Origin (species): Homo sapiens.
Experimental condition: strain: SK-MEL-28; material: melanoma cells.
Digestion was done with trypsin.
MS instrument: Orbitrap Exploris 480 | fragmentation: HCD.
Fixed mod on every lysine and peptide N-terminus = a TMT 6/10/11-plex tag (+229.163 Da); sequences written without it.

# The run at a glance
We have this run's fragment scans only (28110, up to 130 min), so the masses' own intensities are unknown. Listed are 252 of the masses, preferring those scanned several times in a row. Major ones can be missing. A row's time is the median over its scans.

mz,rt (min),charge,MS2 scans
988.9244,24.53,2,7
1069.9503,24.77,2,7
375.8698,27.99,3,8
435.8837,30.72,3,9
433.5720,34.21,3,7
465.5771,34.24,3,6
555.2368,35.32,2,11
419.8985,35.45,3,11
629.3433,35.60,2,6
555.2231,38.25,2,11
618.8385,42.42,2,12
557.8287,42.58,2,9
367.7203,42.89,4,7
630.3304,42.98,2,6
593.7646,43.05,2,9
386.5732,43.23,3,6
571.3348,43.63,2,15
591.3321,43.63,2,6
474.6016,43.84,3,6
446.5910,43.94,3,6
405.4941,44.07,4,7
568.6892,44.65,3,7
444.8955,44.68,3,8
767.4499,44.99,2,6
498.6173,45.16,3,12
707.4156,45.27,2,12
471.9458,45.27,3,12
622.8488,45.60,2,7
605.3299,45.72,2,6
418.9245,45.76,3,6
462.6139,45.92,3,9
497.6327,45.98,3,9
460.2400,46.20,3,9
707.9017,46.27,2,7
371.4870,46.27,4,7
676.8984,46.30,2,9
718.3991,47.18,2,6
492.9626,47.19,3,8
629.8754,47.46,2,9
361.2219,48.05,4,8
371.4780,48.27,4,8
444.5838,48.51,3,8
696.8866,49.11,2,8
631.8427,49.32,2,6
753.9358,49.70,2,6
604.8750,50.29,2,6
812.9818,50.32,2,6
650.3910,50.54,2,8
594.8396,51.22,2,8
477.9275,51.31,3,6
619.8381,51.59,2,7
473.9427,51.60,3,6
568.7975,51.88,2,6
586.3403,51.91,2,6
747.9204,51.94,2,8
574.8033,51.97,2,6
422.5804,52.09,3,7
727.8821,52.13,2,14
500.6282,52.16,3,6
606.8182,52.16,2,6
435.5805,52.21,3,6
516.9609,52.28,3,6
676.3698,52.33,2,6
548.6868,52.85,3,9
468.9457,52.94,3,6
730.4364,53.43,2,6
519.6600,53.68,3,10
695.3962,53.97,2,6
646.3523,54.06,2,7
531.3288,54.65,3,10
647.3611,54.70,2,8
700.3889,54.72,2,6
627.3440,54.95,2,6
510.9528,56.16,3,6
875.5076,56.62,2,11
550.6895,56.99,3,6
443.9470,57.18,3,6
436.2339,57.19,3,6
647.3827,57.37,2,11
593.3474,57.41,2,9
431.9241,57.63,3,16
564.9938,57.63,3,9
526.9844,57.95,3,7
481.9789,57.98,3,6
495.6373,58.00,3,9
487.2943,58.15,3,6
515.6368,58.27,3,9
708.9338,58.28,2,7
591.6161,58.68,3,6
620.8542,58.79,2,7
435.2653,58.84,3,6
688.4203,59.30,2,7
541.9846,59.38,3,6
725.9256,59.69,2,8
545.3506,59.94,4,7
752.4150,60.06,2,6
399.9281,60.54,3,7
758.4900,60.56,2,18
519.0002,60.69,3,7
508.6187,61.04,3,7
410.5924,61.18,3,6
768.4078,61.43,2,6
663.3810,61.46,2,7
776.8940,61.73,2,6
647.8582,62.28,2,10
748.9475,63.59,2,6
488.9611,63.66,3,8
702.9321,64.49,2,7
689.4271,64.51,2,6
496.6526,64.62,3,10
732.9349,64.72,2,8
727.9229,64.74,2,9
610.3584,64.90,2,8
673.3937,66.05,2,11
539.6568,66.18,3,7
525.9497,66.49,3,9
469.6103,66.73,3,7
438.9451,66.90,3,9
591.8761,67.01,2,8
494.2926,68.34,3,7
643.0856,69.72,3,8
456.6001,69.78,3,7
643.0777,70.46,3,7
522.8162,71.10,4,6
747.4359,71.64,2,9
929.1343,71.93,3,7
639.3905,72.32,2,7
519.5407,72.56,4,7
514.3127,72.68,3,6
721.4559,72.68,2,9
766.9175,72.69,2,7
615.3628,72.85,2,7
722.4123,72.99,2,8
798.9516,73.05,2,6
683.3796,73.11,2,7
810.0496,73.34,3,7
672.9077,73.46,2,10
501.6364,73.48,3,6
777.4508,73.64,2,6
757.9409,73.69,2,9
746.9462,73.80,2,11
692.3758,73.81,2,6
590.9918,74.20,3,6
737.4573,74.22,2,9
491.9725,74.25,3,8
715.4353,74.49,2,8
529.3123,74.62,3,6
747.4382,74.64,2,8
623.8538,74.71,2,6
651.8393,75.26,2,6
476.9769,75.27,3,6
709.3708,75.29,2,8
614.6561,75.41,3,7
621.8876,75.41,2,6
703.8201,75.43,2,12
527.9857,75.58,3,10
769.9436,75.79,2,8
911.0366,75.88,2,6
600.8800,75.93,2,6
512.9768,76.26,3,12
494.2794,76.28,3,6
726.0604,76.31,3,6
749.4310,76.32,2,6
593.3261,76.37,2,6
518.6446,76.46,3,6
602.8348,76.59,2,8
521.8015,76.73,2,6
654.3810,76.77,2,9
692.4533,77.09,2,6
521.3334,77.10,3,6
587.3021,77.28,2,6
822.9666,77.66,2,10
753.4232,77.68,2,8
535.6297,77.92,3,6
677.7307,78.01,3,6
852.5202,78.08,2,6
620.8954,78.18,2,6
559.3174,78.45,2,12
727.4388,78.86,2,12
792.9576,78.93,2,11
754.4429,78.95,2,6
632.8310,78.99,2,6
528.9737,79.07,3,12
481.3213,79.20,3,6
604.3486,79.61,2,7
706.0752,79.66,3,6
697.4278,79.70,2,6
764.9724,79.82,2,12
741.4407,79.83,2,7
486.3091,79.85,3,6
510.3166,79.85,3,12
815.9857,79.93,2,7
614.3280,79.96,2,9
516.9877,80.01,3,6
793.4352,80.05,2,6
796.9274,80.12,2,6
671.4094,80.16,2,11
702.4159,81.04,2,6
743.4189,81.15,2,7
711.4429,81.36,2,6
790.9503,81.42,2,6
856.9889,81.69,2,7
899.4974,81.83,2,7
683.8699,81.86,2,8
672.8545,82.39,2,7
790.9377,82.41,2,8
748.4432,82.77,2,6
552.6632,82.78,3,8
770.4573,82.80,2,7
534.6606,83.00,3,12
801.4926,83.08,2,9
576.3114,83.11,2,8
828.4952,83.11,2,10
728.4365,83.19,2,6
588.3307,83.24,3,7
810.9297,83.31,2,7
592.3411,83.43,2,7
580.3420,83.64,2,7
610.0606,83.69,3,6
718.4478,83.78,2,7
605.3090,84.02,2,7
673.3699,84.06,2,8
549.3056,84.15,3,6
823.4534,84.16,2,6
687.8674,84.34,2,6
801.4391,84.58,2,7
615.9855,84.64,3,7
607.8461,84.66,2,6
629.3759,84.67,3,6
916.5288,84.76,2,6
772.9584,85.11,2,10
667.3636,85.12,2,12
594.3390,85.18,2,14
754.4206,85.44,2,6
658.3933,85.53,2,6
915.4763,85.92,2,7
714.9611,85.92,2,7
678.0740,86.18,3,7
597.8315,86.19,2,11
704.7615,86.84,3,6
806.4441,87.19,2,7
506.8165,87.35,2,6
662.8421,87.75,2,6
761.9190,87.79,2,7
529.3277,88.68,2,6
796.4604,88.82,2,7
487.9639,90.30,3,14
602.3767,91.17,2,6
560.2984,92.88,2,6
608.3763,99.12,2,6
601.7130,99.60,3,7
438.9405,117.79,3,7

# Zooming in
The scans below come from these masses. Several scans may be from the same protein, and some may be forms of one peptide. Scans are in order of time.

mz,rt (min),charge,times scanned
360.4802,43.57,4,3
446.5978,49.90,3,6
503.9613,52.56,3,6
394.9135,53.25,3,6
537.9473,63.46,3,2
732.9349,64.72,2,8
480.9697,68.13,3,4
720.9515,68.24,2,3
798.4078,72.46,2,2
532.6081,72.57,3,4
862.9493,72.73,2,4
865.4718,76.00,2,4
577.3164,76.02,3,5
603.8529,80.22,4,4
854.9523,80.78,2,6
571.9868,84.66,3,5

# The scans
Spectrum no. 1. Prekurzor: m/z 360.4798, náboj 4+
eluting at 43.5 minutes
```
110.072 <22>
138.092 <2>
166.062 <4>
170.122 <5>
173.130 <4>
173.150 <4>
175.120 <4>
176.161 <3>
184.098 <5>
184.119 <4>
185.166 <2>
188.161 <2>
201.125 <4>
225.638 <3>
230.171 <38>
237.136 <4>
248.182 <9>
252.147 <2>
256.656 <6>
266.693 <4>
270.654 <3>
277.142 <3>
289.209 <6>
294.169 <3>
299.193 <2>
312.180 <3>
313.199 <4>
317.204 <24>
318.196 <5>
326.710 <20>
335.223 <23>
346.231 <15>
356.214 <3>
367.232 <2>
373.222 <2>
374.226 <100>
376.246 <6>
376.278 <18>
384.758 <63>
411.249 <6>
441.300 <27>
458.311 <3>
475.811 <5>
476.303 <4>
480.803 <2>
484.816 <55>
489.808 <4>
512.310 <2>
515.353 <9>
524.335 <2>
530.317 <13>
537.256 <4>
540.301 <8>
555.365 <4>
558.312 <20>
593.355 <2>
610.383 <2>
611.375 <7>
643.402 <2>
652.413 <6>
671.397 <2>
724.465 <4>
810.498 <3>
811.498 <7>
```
What it could be:
1. SGPSIVHRK, probability 0.99
Source protein: Actin, cytoplasmic 2 (ACTG1, P63261) (or a close relative)
Assigned peaks:
374.23 b2
384.76 y4 2+
484.82 y6 2+
230.17 tag ion
441.30 y5 2+
317.20 b1
335.22 y3 2+
110.07 imm. H
558.31 b4
326.71 y3-NH3 2+
376.28 y1
346.23 a2
530.32 a4
515.35 y2-NH3
540.30 b4-H2O
652.41 y3-NH3
376.25 y4-NH3 2+
289.21 a1
475.81 y6-H2O 2+
476.30 y6-NH3 2+
266.69 y2 2+
237.14 internal-VH
201.13 internal-SI
173.13 internal-SI-CO
356.21 b2-H2O
294.17 internal-HR
524.34 y7-H2O 2+
671.40 b5
643.40 a5

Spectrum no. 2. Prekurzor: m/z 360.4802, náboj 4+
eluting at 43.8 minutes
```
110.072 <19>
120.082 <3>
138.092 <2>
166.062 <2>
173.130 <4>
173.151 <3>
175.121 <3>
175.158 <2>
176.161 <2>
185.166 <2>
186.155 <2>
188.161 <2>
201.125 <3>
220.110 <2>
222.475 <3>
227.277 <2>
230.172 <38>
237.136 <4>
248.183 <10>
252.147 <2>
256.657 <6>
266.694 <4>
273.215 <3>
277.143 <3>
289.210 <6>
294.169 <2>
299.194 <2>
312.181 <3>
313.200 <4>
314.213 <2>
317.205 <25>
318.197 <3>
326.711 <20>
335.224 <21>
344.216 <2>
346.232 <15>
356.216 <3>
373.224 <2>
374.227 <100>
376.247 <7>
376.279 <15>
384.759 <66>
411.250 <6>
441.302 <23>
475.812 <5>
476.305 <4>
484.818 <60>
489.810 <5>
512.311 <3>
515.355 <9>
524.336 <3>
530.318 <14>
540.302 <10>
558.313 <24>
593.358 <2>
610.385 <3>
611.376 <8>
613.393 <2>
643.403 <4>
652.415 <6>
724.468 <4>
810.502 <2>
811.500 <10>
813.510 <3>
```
Same precursor as scan 1 and at about the same time. Shared peaks include that scan's b2, b4, y1, y2 2+, y3 2+, y4 2+, y5 2+ and y6 2+.
What it could be:
1. SGPSIVHRK, probability 0.99
Source protein: Actin, cytoplasmic 2 (ACTG1, P63261) (or a close relative)
Assigned peaks:
374.23 b2
384.76 y4 2+
484.82 y6 2+
230.17 tag ion
317.21 b1
558.31 b4
441.30 y5 2+
335.22 y3 2+
326.71 y3-NH3 2+
110.07 imm. H
376.28 y1
346.23 a2
530.32 a4
540.30 b4-H2O
515.36 y2-NH3
376.25 y4-NH3 2+
652.42 y3-NH3
289.21 a1
475.81 y6-H2O 2+
173.13 internal-SI-CO
237.14 internal-VH
476.31 y6-NH3 2+
266.69 y2 2+
524.34 y7-H2O 2+
356.22 b2-H2O
201.13 internal-SI
294.17 internal-HR

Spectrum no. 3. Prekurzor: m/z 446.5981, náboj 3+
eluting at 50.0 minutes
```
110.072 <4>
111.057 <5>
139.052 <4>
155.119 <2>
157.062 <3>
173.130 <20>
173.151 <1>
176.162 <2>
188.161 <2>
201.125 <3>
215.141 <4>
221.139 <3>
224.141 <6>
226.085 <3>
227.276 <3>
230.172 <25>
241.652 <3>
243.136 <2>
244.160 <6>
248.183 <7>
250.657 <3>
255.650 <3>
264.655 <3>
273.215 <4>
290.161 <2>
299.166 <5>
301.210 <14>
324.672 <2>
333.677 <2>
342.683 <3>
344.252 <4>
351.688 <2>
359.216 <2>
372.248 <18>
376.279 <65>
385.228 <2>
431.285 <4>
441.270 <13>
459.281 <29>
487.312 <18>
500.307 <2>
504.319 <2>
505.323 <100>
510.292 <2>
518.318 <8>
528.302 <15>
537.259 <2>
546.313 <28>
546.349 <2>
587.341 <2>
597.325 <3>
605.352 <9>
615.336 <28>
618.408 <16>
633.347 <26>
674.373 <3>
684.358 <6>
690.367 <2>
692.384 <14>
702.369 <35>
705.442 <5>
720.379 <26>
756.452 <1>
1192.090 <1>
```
What it could be:
1. AASSSSLEK, probability 0.99
Source protein: Actin, cytoplasmic 2 (ACTG1, P63261) (or a close relative)
Assigned peaks:
505.32 y2
376.28 y1
702.37 b6-H2O
459.28 b3
615.34 b5-H2O
546.31 b4
633.35 b5
720.38 b6
230.17 tag ion
173.13 internal-SL-CO
487.31 y2-H2O
372.25 b2
618.41 y3
528.30 b4-H2O
692.38 a6
301.21 b1
441.27 b3-H2O
605.35 a5
518.32 a4
244.16 y2-H2O 2+
705.44 y4
273.22 a1
344.25 a2
215.14 internal-LE-CO
431.29 a3
201.13 internal-SL
243.14 internal-LE
510.29 y8-H2O 2+

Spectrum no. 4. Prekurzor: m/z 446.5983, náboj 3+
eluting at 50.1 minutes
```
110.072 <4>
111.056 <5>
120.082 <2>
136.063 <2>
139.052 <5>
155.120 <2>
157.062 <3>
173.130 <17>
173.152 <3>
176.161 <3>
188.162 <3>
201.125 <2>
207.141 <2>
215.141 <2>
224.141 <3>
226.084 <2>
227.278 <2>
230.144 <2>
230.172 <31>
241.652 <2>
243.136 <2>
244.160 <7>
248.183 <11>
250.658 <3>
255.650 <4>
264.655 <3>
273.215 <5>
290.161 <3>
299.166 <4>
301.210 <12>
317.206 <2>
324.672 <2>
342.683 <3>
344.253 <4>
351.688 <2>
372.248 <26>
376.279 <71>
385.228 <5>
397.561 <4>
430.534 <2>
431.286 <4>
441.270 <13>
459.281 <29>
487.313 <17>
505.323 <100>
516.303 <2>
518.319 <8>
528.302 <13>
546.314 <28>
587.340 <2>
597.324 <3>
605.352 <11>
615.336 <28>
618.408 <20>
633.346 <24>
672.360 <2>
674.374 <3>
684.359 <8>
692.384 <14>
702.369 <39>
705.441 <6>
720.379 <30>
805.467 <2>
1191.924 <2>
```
The same precursor as scan 3 and at about the same time. Shared peaks include scan 3's b3, b4, b5, b6, y1, y2, y3 and y4.
What it could be:
1. AASSSSLEK, probability 0.99
Source protein: Actin, cytoplasmic 2 (ACTG1, P63261) (or a close relative)
Assigned peaks:
505.32 y2
376.28 y1
702.37 b6-H2O
230.17 tag ion
720.38 b6
459.28 b3
615.34 b5-H2O
546.31 b4
372.25 b2
633.35 b5
618.41 y3
487.31 y2-H2O
173.13 internal-SL-CO
692.38 a6
528.30 b4-H2O
441.27 b3-H2O
301.21 b1
605.35 a5
518.32 a4
244.16 y2-H2O 2+
705.44 y4
273.22 a1
344.25 a2
431.29 a3
243.14 internal-LE
201.13 internal-SL
215.14 internal-LE-CO

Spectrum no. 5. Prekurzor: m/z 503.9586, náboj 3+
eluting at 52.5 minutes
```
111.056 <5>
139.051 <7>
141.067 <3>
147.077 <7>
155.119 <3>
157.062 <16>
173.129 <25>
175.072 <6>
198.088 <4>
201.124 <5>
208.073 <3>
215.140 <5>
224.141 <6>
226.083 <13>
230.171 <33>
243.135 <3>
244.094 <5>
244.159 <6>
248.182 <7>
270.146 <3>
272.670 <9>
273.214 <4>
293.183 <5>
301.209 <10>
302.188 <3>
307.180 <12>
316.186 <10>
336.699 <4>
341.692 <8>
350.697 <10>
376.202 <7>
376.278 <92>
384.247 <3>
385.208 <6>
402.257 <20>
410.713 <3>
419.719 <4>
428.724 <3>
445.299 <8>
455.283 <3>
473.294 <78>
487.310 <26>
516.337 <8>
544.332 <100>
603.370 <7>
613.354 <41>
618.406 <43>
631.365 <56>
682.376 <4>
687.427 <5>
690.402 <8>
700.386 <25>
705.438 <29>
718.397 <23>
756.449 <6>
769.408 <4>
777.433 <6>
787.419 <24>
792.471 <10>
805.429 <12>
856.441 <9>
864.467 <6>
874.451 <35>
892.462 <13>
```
Compared with scan 4, the neutral mass is about 172.08 Da heavier. The peaks in common include that scan's b1, y1, y3 and y4. Shifted by that mass: that scan's b2 to 544.33 (b4 here), b3 to 631.37 (b5 here), b4 to 718.40 (b6 here), b5 to 805.43 (b7 here), b6 to 892.46 (b8 here).
What it could be:
1. ATAASSSSLEK, probability 0.99
Source protein: Actin, cytoplasmic 2 (ACTG1, P63261) (or a close relative)
Assigned peaks:
544.33 b4
376.28 y1
473.29 b3
631.37 b5
618.41 y3
613.35 b5-H2O
874.45 b8-H2O
230.17 tag ion
705.44 y4
487.31 y2-H2O
173.13 internal-SL-CO
700.39 b6-H2O
787.42 b7-H2O
718.40 b6
402.26 b2
157.06 internal-SS-H2O
892.46 b8
805.43 b7
301.21 b1
792.47 y5
690.40 a6
516.34 a4
445.30 a3
603.37 a5
147.08 internal-SS-CO
175.07 internal-SS
864.47 a8
244.16 y2-H2O 2+
777.43 a7
201.12 internal-SL
687.43 y4-H2O
215.14 internal-LE-CO
273.21 a1
243.14 internal-LE
455.28 b3-H2O
384.25 b2-H2O

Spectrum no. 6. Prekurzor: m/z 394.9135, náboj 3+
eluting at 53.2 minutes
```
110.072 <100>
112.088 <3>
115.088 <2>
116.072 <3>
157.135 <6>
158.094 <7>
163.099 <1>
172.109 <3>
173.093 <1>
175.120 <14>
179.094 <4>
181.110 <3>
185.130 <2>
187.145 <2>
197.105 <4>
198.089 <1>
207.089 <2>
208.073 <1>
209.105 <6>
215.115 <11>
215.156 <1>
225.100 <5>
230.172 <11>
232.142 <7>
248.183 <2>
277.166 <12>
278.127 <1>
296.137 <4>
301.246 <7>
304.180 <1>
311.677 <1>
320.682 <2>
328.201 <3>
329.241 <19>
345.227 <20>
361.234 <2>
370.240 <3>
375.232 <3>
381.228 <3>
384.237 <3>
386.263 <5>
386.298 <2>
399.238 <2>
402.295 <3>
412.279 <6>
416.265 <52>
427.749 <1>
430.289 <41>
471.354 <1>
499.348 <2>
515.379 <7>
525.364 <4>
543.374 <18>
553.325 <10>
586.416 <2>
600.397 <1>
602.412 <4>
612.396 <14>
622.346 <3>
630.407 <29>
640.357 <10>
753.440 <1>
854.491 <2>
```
What it could be:
1. VTISHAIGR, probability 0.99
Source protein: RNA pseudouridylate synthase domain-containing protein 1 (RPUSD1, Q9UJJ7)
Assigned peaks:
110.07 imm. H
416.27 y4
430.29 b2
630.41 b4
345.23 y3
329.24 b1
543.37 b3
612.40 b4-H2O
175.12 y1
277.17 y5 2+
230.17 tag ion
215.12 y2-NH3
553.33 y5
640.36 y6
515.38 a3
232.14 y2
301.25 a1
158.09 y1-NH3
157.14 internal-AI-CO
209.11 internal-HA
412.28 b2-H2O
225.10 internal-SH
602.41 a4
296.14 internal-SHA
197.11 internal-SH-CO
525.36 b3-H2O
384.24 b5 2+
112.09 imm. R-NH3
375.23 b5-H2O 2+
328.20 y3-NH3
402.30 a2
622.35 y6-H2O
181.11 internal-HA-CO
854.49 y8
320.68 y6 2+
185.13 internal-AI
399.24 y4-NH3
207.09 internal-SH-H2O
278.13 internal-SHA-H2O
311.68 y6-H2O 2+
753.44 y7
427.75 y8 2+

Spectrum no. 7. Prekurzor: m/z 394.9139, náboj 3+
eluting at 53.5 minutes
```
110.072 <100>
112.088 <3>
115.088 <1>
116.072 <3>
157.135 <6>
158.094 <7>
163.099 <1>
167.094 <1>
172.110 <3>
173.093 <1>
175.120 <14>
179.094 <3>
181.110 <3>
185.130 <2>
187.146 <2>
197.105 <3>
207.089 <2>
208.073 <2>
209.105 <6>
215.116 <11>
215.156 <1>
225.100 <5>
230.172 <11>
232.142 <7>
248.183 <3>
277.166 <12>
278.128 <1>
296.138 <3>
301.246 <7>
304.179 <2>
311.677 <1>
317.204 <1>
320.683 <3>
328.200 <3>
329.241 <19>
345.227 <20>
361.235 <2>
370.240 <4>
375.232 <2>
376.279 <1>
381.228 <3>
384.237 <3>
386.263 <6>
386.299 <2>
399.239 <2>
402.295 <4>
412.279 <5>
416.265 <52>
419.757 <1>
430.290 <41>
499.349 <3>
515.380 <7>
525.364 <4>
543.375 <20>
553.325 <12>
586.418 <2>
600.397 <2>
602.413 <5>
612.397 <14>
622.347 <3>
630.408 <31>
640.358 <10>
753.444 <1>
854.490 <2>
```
The same precursor as scan 6 and at about the same time. Recurring here: scan 6's y3, y4, y5, y5 2+, y6, y6 2+, y7 and y8.
What it could be:
1. VTISHAIGR, probability 0.99
Source protein: RNA pseudouridylate synthase domain-containing protein 1 (RPUSD1, Q9UJJ7)
Assigned peaks:
110.07 imm. H
416.27 y4
430.29 b2
630.41 b4
345.23 y3
543.38 b3
329.24 b1
175.12 y1
612.40 b4-H2O
277.17 y5 2+
553.33 y5
230.17 tag ion
215.12 y2-NH3
640.36 y6
515.38 a3
232.14 y2
301.25 a1
158.09 y1-NH3
157.14 internal-AI-CO
209.11 internal-HA
412.28 b2-H2O
225.10 internal-SH
602.41 a4
525.36 b3-H2O
402.30 a2
197.11 internal-SH-CO
296.14 internal-SHA
181.11 internal-HA-CO
622.35 y6-H2O
320.68 y6 2+
384.24 b5 2+
112.09 imm. R-NH3
328.20 y3-NH3
399.24 y4-NH3
375.23 b5-H2O 2+
854.49 y8
185.13 internal-AI
207.09 internal-SH-H2O
311.68 y6-H2O 2+
753.44 y7
278.13 internal-SHA-H2O
419.76 b6 2+

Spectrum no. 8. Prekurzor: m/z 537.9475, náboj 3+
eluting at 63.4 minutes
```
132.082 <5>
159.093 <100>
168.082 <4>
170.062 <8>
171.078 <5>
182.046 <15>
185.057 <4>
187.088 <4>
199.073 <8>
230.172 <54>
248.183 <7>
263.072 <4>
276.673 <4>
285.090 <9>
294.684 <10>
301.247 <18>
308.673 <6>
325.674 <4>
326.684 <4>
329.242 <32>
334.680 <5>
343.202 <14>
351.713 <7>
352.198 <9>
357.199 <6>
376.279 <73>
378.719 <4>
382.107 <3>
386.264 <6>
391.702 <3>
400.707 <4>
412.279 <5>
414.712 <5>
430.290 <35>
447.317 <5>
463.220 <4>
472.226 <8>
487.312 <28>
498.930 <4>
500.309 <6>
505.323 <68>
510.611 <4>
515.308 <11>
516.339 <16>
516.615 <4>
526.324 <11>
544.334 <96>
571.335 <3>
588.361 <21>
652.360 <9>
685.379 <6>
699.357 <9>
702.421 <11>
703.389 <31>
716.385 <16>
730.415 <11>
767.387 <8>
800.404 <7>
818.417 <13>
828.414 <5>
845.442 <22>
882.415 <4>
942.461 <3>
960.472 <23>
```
What it could be:
1. VTNWDDM[Oxidation]EK, probability 0.99
Source protein: Actin, cytoplasmic 2 (ACTG1, P63261) (or a close relative)
Assigned peaks:
159.09 imm. W
544.33 b3
376.28 y1
505.32 y2
230.17 tag ion
430.29 b2
329.24 b1
703.39 y4-CH4SO
487.31 y2-H2O
960.47 b6
845.44 b5
588.36 y3-CH4SO
301.25 a1
516.34 a3
818.42 y5-CH4SO
526.32 b3-H2O
702.42 a4
730.42 b4
294.68 y3-CH4SO 2+
652.36 y3
767.39 y4
828.41 b5-NH3
412.28 b2-H2O
882.42 y5
516.62 p-CH4SO 3+
263.07 internal-DM[Oxidation]
326.68 y3 2+
942.46 b6-H2O

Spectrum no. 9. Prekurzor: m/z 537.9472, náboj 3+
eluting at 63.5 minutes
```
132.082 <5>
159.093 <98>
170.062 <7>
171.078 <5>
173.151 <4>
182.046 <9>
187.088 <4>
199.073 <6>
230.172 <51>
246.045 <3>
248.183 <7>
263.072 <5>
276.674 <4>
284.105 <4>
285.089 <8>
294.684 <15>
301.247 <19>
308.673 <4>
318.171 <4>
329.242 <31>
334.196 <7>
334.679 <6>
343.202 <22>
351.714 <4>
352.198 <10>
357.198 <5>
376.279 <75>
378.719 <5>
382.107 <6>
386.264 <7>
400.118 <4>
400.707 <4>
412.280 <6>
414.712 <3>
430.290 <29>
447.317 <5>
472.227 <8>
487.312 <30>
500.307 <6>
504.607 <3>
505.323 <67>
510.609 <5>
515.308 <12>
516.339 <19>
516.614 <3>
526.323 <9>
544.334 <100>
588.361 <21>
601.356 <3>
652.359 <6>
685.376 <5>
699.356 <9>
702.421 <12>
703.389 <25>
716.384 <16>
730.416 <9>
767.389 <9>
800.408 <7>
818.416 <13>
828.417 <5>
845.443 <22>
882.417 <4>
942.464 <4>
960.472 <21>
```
Same precursor as scan 8 and at about the same time. Shared peaks include scan 8's b4, b5, b6, y1, y2, y3, y4 and y5.
What it could be:
1. VTNWDDM[Oxidation]EK, probability 0.99
Source protein: Actin, cytoplasmic 2 (ACTG1, P63261) (or a close relative)
Assigned peaks:
544.33 b3
159.09 imm. W
376.28 y1
505.32 y2
230.17 tag ion
329.24 b1
487.31 y2-H2O
430.29 b2
703.39 y4-CH4SO
845.44 b5
588.36 y3-CH4SO
960.47 b6
516.34 a3
301.25 a1
818.42 y5-CH4SO
702.42 a4
767.39 y4
526.32 b3-H2O
730.42 b4
652.36 y3
412.28 b2-H2O
828.42 b5-NH3
263.07 internal-DM[Oxidation]
318.17 y3-NH3 2+
882.42 y5
942.46 b6-H2O
516.61 p-CH4SO 3+

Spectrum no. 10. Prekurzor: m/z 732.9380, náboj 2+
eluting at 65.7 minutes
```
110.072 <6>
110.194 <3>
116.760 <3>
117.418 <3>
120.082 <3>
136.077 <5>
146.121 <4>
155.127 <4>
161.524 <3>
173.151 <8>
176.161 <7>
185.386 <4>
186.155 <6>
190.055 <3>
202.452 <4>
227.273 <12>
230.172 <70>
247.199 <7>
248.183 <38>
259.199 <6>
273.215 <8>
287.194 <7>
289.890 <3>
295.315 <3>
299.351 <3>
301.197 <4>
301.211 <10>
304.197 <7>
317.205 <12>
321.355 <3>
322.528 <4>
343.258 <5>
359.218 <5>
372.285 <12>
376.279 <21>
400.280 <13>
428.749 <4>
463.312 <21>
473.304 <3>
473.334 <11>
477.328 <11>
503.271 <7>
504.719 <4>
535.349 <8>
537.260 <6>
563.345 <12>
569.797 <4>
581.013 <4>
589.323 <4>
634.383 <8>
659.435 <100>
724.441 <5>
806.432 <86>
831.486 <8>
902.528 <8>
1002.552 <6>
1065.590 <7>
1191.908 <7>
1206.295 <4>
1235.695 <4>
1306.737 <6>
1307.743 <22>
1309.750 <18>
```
What it could be:
1. GLYAGDPVSK, probability 0.99
Source protein: RNA pseudouridylate synthase domain-containing protein 1 (RPUSD1, Q9UJJ7)
Assigned peaks:
659.44 y4
806.43 b6
230.17 tag ion
376.28 y1
463.31 y2
400.28 b2
563.35 b3
372.29 a2
634.38 b4
902.53 y7
535.35 a3
831.49 y6
1065.59 y8
287.19 b1
1002.55 b8
259.20 a1
136.08 imm. Y

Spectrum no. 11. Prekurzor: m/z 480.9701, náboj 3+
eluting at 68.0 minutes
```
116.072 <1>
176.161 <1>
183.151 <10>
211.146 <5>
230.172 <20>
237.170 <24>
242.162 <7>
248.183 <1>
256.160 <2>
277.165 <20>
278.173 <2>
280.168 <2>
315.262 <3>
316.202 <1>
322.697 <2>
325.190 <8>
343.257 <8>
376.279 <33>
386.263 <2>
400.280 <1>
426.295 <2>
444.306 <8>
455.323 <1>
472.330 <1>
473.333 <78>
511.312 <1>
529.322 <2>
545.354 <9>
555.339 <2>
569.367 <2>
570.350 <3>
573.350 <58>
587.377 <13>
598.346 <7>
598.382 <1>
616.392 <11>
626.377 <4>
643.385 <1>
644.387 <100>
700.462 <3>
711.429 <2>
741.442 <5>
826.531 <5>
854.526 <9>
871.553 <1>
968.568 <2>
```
What it could be:
1. LTEAPLNPK, probability 0.99
Source protein: Actin, cytoplasmic 2 (ACTG1, P63261) (or a close relative)
Assigned peaks:
644.39 b4
473.33 y2
573.35 b3
376.28 y1
237.17 y2 2+
230.17 tag ion
587.38 y3
616.39 a4
183.15 internal-PL-CO
854.53 b6
545.35 a3
444.31 b2
343.26 b1
325.19 internal-PLN
211.15 internal-PL
741.44 b5
826.53 a6
626.38 b4-H2O
315.26 a1
700.46 y4
570.35 y3-NH3
555.34 b3-H2O
426.30 b2-H2O
569.37 y3-H2O
968.57 b7
455.32 y2-H2O

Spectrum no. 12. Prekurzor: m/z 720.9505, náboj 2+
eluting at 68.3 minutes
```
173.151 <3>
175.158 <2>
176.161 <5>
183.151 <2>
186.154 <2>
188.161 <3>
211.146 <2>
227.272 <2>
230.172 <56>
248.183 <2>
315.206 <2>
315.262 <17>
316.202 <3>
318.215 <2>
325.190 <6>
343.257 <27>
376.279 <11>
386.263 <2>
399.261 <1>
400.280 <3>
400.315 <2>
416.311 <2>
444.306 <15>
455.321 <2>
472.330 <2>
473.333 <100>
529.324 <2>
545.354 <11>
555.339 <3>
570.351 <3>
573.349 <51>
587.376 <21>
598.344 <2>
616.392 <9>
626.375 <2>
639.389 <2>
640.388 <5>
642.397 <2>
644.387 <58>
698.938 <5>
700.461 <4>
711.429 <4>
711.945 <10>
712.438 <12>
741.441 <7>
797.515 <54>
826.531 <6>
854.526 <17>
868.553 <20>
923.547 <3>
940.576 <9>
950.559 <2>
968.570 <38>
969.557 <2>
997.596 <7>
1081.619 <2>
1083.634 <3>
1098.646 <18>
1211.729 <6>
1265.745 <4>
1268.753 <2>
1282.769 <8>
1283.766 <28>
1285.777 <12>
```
The same neutral mass as scan 11, at another charge and at about the same time. Shared peaks include scan 11's b4, b5, b6, b7, y1, y2, y3 and y4.
What it could be:
1. LTEAPLNPK, probability 0.99
Source protein: Actin, cytoplasmic 2 (ACTG1, P63261) (or a close relative)
Assigned peaks:
473.33 y2
644.39 b4
230.17 tag ion
797.52 y5
573.35 b3
968.57 b7
343.26 b1
587.38 y3
868.55 y6
1098.65 y8
854.53 b6
315.26 a1
444.31 b2
712.44 p-NH3 2+
376.28 y1
545.35 a3
711.95 p-H2O 2+
940.58 a7
616.39 a4
741.44 b5
997.60 y7
325.19 internal-PLN
826.53 a6
700.46 y4
570.35 y3-NH3
555.34 b3-H2O
416.31 a2
1081.62 y8-NH3
455.32 y2-H2O
626.38 b4-H2O
211.15 internal-PL
950.56 b7-H2O
183.15 internal-PL-CO
399.26 y5 2+

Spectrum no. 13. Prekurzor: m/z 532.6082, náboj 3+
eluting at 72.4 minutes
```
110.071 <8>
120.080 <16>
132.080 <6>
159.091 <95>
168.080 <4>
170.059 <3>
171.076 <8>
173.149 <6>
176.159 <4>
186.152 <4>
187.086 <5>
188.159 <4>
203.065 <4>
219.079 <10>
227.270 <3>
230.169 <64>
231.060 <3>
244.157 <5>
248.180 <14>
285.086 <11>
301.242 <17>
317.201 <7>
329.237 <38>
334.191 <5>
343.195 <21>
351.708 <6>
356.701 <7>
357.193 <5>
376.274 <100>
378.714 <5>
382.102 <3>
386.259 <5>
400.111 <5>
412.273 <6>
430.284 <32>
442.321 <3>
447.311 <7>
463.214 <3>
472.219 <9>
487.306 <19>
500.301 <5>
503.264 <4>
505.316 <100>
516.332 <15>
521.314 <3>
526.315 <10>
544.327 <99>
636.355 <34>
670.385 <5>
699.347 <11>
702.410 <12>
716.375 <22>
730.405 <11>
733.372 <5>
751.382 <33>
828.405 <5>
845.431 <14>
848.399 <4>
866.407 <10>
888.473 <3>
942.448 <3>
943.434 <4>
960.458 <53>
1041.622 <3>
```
Against scan 9, the neutral mass is about 16.02 Da lighter. Recurring here: scan 9's b1, b2, b3, b4, b5, b6, y1 and y2. Shifted by that mass: scan 9's y3 to 636.36, y4 to 751.38, y5 to 866.41.
What it could be:
1. VTNWDDMEK, probability 0.99
Source protein: Actin, cytoplasmic 2 (ACTG1, P63261) (or a close relative)
Assigned peaks:
505.32 y2
376.27 y1
544.33 b3
159.09 imm. W
230.17 tag ion
960.46 b6
329.24 b1
636.36 y3
751.38 y4
430.28 b2
487.31 y2-H2O
301.24 a1
516.33 a3
845.43 b5
702.41 a4
730.41 b4
526.32 b3-H2O
866.41 y5
412.27 b2-H2O
244.16 y2-H2O 2+
733.37 y4-H2O
828.41 b5-NH3
943.43 b6-NH3
848.40 y5-H2O
203.07 internal-DD-CO
942.45 b6-H2O
231.06 internal-DD

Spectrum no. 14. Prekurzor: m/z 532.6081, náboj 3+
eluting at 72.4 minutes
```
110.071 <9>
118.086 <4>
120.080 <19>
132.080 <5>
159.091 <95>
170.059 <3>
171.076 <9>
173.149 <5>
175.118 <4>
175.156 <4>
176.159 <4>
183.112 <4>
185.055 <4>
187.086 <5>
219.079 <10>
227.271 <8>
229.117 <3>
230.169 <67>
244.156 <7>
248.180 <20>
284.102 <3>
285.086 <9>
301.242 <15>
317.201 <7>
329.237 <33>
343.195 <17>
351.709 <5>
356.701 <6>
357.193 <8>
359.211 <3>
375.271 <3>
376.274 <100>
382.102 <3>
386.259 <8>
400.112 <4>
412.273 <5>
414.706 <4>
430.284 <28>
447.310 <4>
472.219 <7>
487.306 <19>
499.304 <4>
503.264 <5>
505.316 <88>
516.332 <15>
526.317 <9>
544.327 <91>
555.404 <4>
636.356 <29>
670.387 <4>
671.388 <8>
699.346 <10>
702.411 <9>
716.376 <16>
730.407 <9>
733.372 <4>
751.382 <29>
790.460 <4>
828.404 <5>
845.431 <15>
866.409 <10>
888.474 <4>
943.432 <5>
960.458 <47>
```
Same precursor as scan 13 and at about the same time. Shared peaks include scan 13's b4, b5, b6, y1, y2, y3, y4 and y5.
What it could be:
1. VTNWDDMEK, probability 0.99
Source protein: Actin, cytoplasmic 2 (ACTG1, P63261) (or a close relative)
Assigned peaks:
376.27 y1
159.09 imm. W
544.33 b3
505.32 y2
230.17 tag ion
960.46 b6
329.24 b1
751.38 y4
636.36 y3
430.28 b2
487.31 y2-H2O
301.24 a1
845.43 b5
516.33 a3
866.41 y5
526.32 b3-H2O
702.41 a4
730.41 b4
244.16 y2-H2O 2+
412.27 b2-H2O
943.43 b6-NH3
828.40 b5-NH3
733.37 y4-H2O

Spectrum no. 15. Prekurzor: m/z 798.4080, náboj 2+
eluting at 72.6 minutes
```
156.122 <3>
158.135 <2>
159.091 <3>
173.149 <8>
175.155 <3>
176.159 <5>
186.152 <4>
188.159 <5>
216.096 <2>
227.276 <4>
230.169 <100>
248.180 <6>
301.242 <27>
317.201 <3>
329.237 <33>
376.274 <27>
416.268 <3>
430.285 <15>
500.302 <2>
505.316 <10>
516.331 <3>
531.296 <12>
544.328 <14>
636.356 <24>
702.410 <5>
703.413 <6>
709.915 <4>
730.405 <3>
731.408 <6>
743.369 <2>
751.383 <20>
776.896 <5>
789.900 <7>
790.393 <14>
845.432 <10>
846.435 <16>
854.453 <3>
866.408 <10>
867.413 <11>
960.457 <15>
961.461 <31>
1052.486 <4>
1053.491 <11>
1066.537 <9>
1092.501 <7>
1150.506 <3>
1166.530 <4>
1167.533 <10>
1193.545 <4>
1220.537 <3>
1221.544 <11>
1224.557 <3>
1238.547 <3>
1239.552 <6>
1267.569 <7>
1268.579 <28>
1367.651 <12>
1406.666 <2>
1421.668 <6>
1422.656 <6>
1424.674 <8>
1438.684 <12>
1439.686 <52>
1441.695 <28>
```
Same neutral mass as scan 14, at another charge and at about the same time. Recurring here: scan 14's b4, b5, b6, y1, y2, y3, y4 and y5.
What it could be:
1. VTNWDDMEK, probability 0.99
Source protein: Actin, cytoplasmic 2 (ACTG1, P63261) (or a close relative)
Assigned peaks:
230.17 tag ion
329.24 b1
376.27 y1
301.24 a1
636.36 y3
751.38 y4
960.46 b6
430.29 b2
544.33 b3
867.41 y5 iso1
866.41 y5
505.32 y2
845.43 b5
789.90 p-NH3 2+
1267.57 y8
702.41 a4
1052.49 y6
1166.53 y7
159.09 imm. W
730.41 b4
1220.54 b8
516.33 a3

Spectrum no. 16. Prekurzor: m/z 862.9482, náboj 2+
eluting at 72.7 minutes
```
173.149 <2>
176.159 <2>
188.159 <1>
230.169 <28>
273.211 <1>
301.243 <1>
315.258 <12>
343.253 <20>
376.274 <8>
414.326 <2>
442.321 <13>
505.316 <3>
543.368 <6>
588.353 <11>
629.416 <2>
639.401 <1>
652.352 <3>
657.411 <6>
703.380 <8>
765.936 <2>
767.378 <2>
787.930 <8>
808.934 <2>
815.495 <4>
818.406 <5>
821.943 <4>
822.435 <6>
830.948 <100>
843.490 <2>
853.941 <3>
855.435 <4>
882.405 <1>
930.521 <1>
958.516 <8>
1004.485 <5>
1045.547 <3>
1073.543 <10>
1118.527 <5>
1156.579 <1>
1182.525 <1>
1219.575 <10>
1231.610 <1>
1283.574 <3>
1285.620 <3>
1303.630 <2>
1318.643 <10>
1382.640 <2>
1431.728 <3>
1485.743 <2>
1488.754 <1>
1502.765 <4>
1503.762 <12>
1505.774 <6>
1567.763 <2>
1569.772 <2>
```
Relative to scan 8, this peptide measures about 113.06 Da heavier. The peaks in common include that scan's y1, y2, y3, y4 and y5. Shifted by that mass: scan 8's b3 to 657.41 (b4 here), b4 to 843.49 (b5 here), b5 to 958.52 (b6 here), b6 to 1073.54 (b7 here).
What it could be:
1. IVTNWDDM[Oxidation]EK, probability 0.99
Source protein: Actin, cytoplasmic 2 (ACTG1, P63261) (or a close relative)
Assigned peaks:
830.95 p-CH4SO 2+
230.17 tag ion
343.25 b1
442.32 b2
315.26 a1
588.35 y3-CH4SO
1318.64 y9-CH4SO
1073.54 b7
1219.58 y8-CH4SO
376.27 y1
703.38 y4-CH4SO
958.52 b6
657.41 b4
543.37 b3
1004.49 y6-CH4SO
818.41 y5-CH4SO
1118.53 y7-CH4SO
815.50 a5
505.32 y2
1045.55 a7
652.35 y3
853.94 p-H2O 2+
1285.62 b9-CH4SO
1283.57 y8
1382.64 y9
414.33 a2
843.49 b5
767.38 y4
629.42 a4
930.52 a6
1156.58 b8-CH4SO
639.40 b4-H2O
882.41 y5
1182.53 y7

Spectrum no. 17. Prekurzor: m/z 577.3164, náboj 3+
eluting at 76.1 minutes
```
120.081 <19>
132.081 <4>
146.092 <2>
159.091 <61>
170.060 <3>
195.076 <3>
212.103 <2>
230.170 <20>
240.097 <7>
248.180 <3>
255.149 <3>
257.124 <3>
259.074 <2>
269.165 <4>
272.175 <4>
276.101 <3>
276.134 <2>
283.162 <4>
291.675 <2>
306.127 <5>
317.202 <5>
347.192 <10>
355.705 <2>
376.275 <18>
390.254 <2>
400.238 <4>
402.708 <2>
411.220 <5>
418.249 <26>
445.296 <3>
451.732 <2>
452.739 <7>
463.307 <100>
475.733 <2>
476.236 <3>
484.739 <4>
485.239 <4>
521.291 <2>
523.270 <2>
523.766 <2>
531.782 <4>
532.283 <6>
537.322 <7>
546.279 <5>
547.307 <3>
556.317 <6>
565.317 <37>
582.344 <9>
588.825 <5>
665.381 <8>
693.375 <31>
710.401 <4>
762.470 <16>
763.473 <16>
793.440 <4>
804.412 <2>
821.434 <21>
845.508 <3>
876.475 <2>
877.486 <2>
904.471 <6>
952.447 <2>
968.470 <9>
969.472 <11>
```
What it could be:
1. STFQQM[Oxidation]WISK, probability 0.99
Source protein: Actin, cytoplasmic 2 (ACTG1, P63261) (or a close relative)
Assigned peaks:
463.31 y2
159.09 imm. W
565.32 b3
693.38 b4
418.25 b2
821.43 b5
230.17 tag ion
120.08 imm. F
376.28 y1
762.47 y4
968.47 b6
665.38 a4
537.32 a3
904.47 b6-CH4SO
317.20 b1
793.44 a5
400.24 b2-H2O
276.10 internal-QM[Oxidation]
845.51 y5-CH4SO
257.12 internal-QQ
547.31 b3-H2O
445.30 y2-H2O
390.25 a2
804.41 b5-NH3
276.13 internal-FQ

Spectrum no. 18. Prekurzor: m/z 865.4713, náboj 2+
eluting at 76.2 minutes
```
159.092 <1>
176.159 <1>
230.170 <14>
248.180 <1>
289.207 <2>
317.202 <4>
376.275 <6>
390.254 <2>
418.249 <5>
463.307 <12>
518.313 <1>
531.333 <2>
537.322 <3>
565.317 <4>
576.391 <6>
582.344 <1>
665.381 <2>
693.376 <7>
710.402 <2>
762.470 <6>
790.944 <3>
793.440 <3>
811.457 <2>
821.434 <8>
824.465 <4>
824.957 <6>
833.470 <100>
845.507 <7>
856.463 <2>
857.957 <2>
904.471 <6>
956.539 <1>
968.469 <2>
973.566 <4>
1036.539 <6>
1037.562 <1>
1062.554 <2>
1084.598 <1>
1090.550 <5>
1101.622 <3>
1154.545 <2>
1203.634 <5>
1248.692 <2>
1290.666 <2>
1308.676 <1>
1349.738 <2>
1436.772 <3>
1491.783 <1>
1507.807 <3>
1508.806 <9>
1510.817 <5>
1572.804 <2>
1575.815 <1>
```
Same neutral mass as scan 17, at another charge and at about the same time. Recurring here: scan 17's b2, b3, b4, b5, b6, y1, y2 and y4.
What it could be:
1. STFQQM[Oxidation]WISK, probability 0.99
Source protein: Actin, cytoplasmic 2 (ACTG1, P63261) (or a close relative)
Assigned peaks:
833.47 p-CH4SO 2+
230.17 tag ion
463.31 y2
821.43 b5
693.38 b4
845.51 y5-CH4SO
762.47 y4
376.28 y1
904.47 b6-CH4SO
576.39 y3
1090.55 b7-CH4SO
418.25 b2
1203.63 b8-CH4SO
565.32 b3
317.20 b1
973.57 y6-CH4SO
793.44 a5
537.32 a3
1101.62 y7-CH4SO
1349.74 y9-CH4SO
665.38 a4
968.47 b6
1248.69 y8-CH4SO
1290.67 b9-CH4SO
1154.55 b7
390.25 a2
289.21 a1
856.46 p-H2O 2+
159.09 imm. W
1037.56 y6

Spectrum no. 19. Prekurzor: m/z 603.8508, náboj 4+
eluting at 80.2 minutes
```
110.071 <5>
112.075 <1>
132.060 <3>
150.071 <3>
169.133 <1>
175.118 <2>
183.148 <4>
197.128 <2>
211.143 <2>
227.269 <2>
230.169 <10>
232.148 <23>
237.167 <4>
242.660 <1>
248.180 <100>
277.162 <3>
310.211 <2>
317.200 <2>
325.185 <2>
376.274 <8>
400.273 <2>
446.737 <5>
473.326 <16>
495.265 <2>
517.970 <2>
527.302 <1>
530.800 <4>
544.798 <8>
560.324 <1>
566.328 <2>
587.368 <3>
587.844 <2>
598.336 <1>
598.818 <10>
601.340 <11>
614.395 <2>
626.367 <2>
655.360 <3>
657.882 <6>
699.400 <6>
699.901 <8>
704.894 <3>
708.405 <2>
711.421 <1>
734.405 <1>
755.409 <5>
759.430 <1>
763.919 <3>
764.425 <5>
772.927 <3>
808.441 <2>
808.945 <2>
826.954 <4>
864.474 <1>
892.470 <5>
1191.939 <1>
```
Compared with scan 11, the neutral mass is about 971.49 Da heavier. Shared peaks include scan 11's y1, y2, y2 2+ and y3.
What it could be:
1. VAPEEHPVLLTEAPLNPK, probability 0.99
Source protein: Actin, cytoplasmic 2 (ACTG1, P63261) (or a close relative)
Assigned peaks:
473.33 y2
601.34 b9 2+
230.17 tag ion
544.80 b8 2+
376.27 y1
699.90 b11-H2O 2+ iso1
657.88 b10 2+
699.40 b11-H2O 2+
110.07 imm. H
755.41 b5
892.47 b6
764.43 b12-H2O 2+ iso1
446.74 b6 2+
237.17 y2 2+
587.37 y3
763.92 b12-H2O 2+
772.93 b12 2+
495.27 b7 2+
310.21 internal-PVL
325.19 internal-PLN
708.41 b11 2+
808.95 b13 2+ iso1
626.37 b4
400.27 b2
808.44 b13 2+
864.47 a6

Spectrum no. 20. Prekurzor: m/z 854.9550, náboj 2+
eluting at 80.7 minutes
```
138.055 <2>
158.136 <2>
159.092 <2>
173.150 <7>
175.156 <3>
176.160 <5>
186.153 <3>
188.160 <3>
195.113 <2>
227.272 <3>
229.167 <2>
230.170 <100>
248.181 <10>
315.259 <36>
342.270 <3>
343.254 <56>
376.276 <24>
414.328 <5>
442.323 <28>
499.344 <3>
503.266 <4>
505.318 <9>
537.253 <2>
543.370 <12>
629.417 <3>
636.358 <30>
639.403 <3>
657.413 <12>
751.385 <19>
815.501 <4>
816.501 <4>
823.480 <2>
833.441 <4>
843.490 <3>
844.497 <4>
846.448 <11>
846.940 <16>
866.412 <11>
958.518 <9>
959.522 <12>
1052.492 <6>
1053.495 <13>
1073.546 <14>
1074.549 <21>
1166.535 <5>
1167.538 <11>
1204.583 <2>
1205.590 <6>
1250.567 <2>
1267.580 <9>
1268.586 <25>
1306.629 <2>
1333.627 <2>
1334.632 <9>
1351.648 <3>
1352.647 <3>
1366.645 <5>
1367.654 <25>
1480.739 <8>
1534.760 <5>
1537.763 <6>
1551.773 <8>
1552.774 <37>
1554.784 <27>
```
Relative to scan 16, this peptide measures about 15.99 Da lighter. The peaks in common include that scan's b2, b3, b4, b5, b6, b7, y1 and y2. Moved by the same mass: that scan's y3 to 636.36, y4 to 751.39, y5 to 866.41, y7 to 1166.54, y8 to 1267.58.
What it could be:
1. IVTNWDDMEK, probability 0.99
Source protein: Actin, cytoplasmic 2 (ACTG1, P63261) (or a close relative)
Assigned peaks:
230.17 tag ion
343.25 b1
315.26 a1
636.36 y3
442.32 b2
376.28 y1
751.39 y4
1073.55 b7
543.37 b3
657.41 b4
866.41 y5
1267.58 y8
958.52 b6
505.32 y2
1052.49 y6
1166.54 y7
1366.65 y9
414.33 a2
816.50 a5 iso1
815.50 a5
639.40 b4-H2O
843.49 b5
629.42 a4
1333.63 b9
1204.58 b8
159.09 imm. W

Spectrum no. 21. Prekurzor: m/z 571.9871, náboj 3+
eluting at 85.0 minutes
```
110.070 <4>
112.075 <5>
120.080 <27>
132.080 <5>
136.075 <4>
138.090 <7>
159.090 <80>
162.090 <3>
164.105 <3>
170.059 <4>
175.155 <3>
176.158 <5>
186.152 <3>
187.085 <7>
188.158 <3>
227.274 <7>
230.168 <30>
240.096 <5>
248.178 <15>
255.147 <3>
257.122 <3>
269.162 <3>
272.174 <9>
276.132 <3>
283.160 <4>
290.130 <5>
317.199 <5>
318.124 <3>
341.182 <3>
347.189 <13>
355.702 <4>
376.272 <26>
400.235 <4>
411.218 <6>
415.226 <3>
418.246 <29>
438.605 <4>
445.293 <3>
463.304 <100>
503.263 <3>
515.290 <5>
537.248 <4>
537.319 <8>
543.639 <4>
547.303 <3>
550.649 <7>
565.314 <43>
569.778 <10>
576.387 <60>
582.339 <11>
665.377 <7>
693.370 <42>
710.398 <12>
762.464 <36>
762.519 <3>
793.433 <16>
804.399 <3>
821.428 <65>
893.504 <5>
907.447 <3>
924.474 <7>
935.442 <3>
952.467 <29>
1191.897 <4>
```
Compared with scan 17, this peptide measures about 15.99 Da lighter. The peaks in common include scan 17's b1, b2, b3, b4, b5, y1, y2 and y4. Shifted by that mass: scan 17's b6 to 952.47.
What it could be:
1. STFQQMWISK, probability 0.99
Source protein: Actin, cytoplasmic 2 (ACTG1, P63261) (or a close relative)
Assigned peaks:
463.30 y2
159.09 imm. W
821.43 b5
576.39 y3
565.31 b3
693.37 b4
762.46 y4
230.17 tag ion
418.25 b2
952.47 b6
120.08 imm. F
376.27 y1
793.43 a5
537.32 a3
924.47 a6
665.38 a4
317.20 b1
893.50 y5
290.13 internal-MW-CO
400.24 b2-H2O
257.12 internal-QQ
445.29 y2-H2O
318.12 internal-MW
547.30 b3-H2O
804.40 b5-NH3
935.44 b6-NH3
276.13 internal-FQ

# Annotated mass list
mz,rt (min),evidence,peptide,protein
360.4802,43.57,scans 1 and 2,SGPSIVHRK,ACTG1 (or a close relative)
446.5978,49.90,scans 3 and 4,AASSSSLEK,ACTG1 (or a close relative)
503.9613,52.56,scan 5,ATAASSSSLEK,ACTG1 (or a close relative)
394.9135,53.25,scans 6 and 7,VTISHAIGR,RPUSD1
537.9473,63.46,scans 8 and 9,VTNWDDM[Oxidation]EK,ACTG1 (or a close relative)
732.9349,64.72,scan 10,GLYAGDPVSK,RPUSD1
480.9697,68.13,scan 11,LTEAPLNPK,ACTG1 (or a close relative)
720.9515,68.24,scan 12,LTEAPLNPK,ACTG1 (or a close relative)
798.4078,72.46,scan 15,VTNWDDMEK,ACTG1 (or a close relative)
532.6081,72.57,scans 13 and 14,VTNWDDMEK,ACTG1 (or a close relative)
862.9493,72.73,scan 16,IVTNWDDM[Oxidation]EK,ACTG1 (or a close relative)
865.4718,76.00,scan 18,STFQQM[Oxidation]WISK,ACTG1 (or a close relative)
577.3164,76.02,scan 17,STFQQM[Oxidation]WISK,ACTG1 (or a close relative)
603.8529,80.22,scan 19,VAPEEHPVLLTEAPLNPK,ACTG1 (or a close relative)
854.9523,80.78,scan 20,IVTNWDDMEK,ACTG1 (or a close relative)
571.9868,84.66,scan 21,STFQQMWISK,ACTG1 (or a close relative)

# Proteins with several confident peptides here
- Scans 1, 2, 3, 4, 5, 8, 9, 11, 12, 13, 14, 15, 16, 17, 18, 19, 20 and 21: 8 peptides of Actin, cytoplasmic 2 (ACTG1, P63261). These scans cover residues 75-84, 96-113, 228-238, 350-359 and 365-373 of its 375 residues. Each could also come from a close relative.
- Scans 6, 7 and 10: 2 peptides of RNA pseudouridylate synthase domain-containing protein 1 (RPUSD1, Q9UJJ7). These scans cover residues 112-120 and 154-163 of its 312 residues.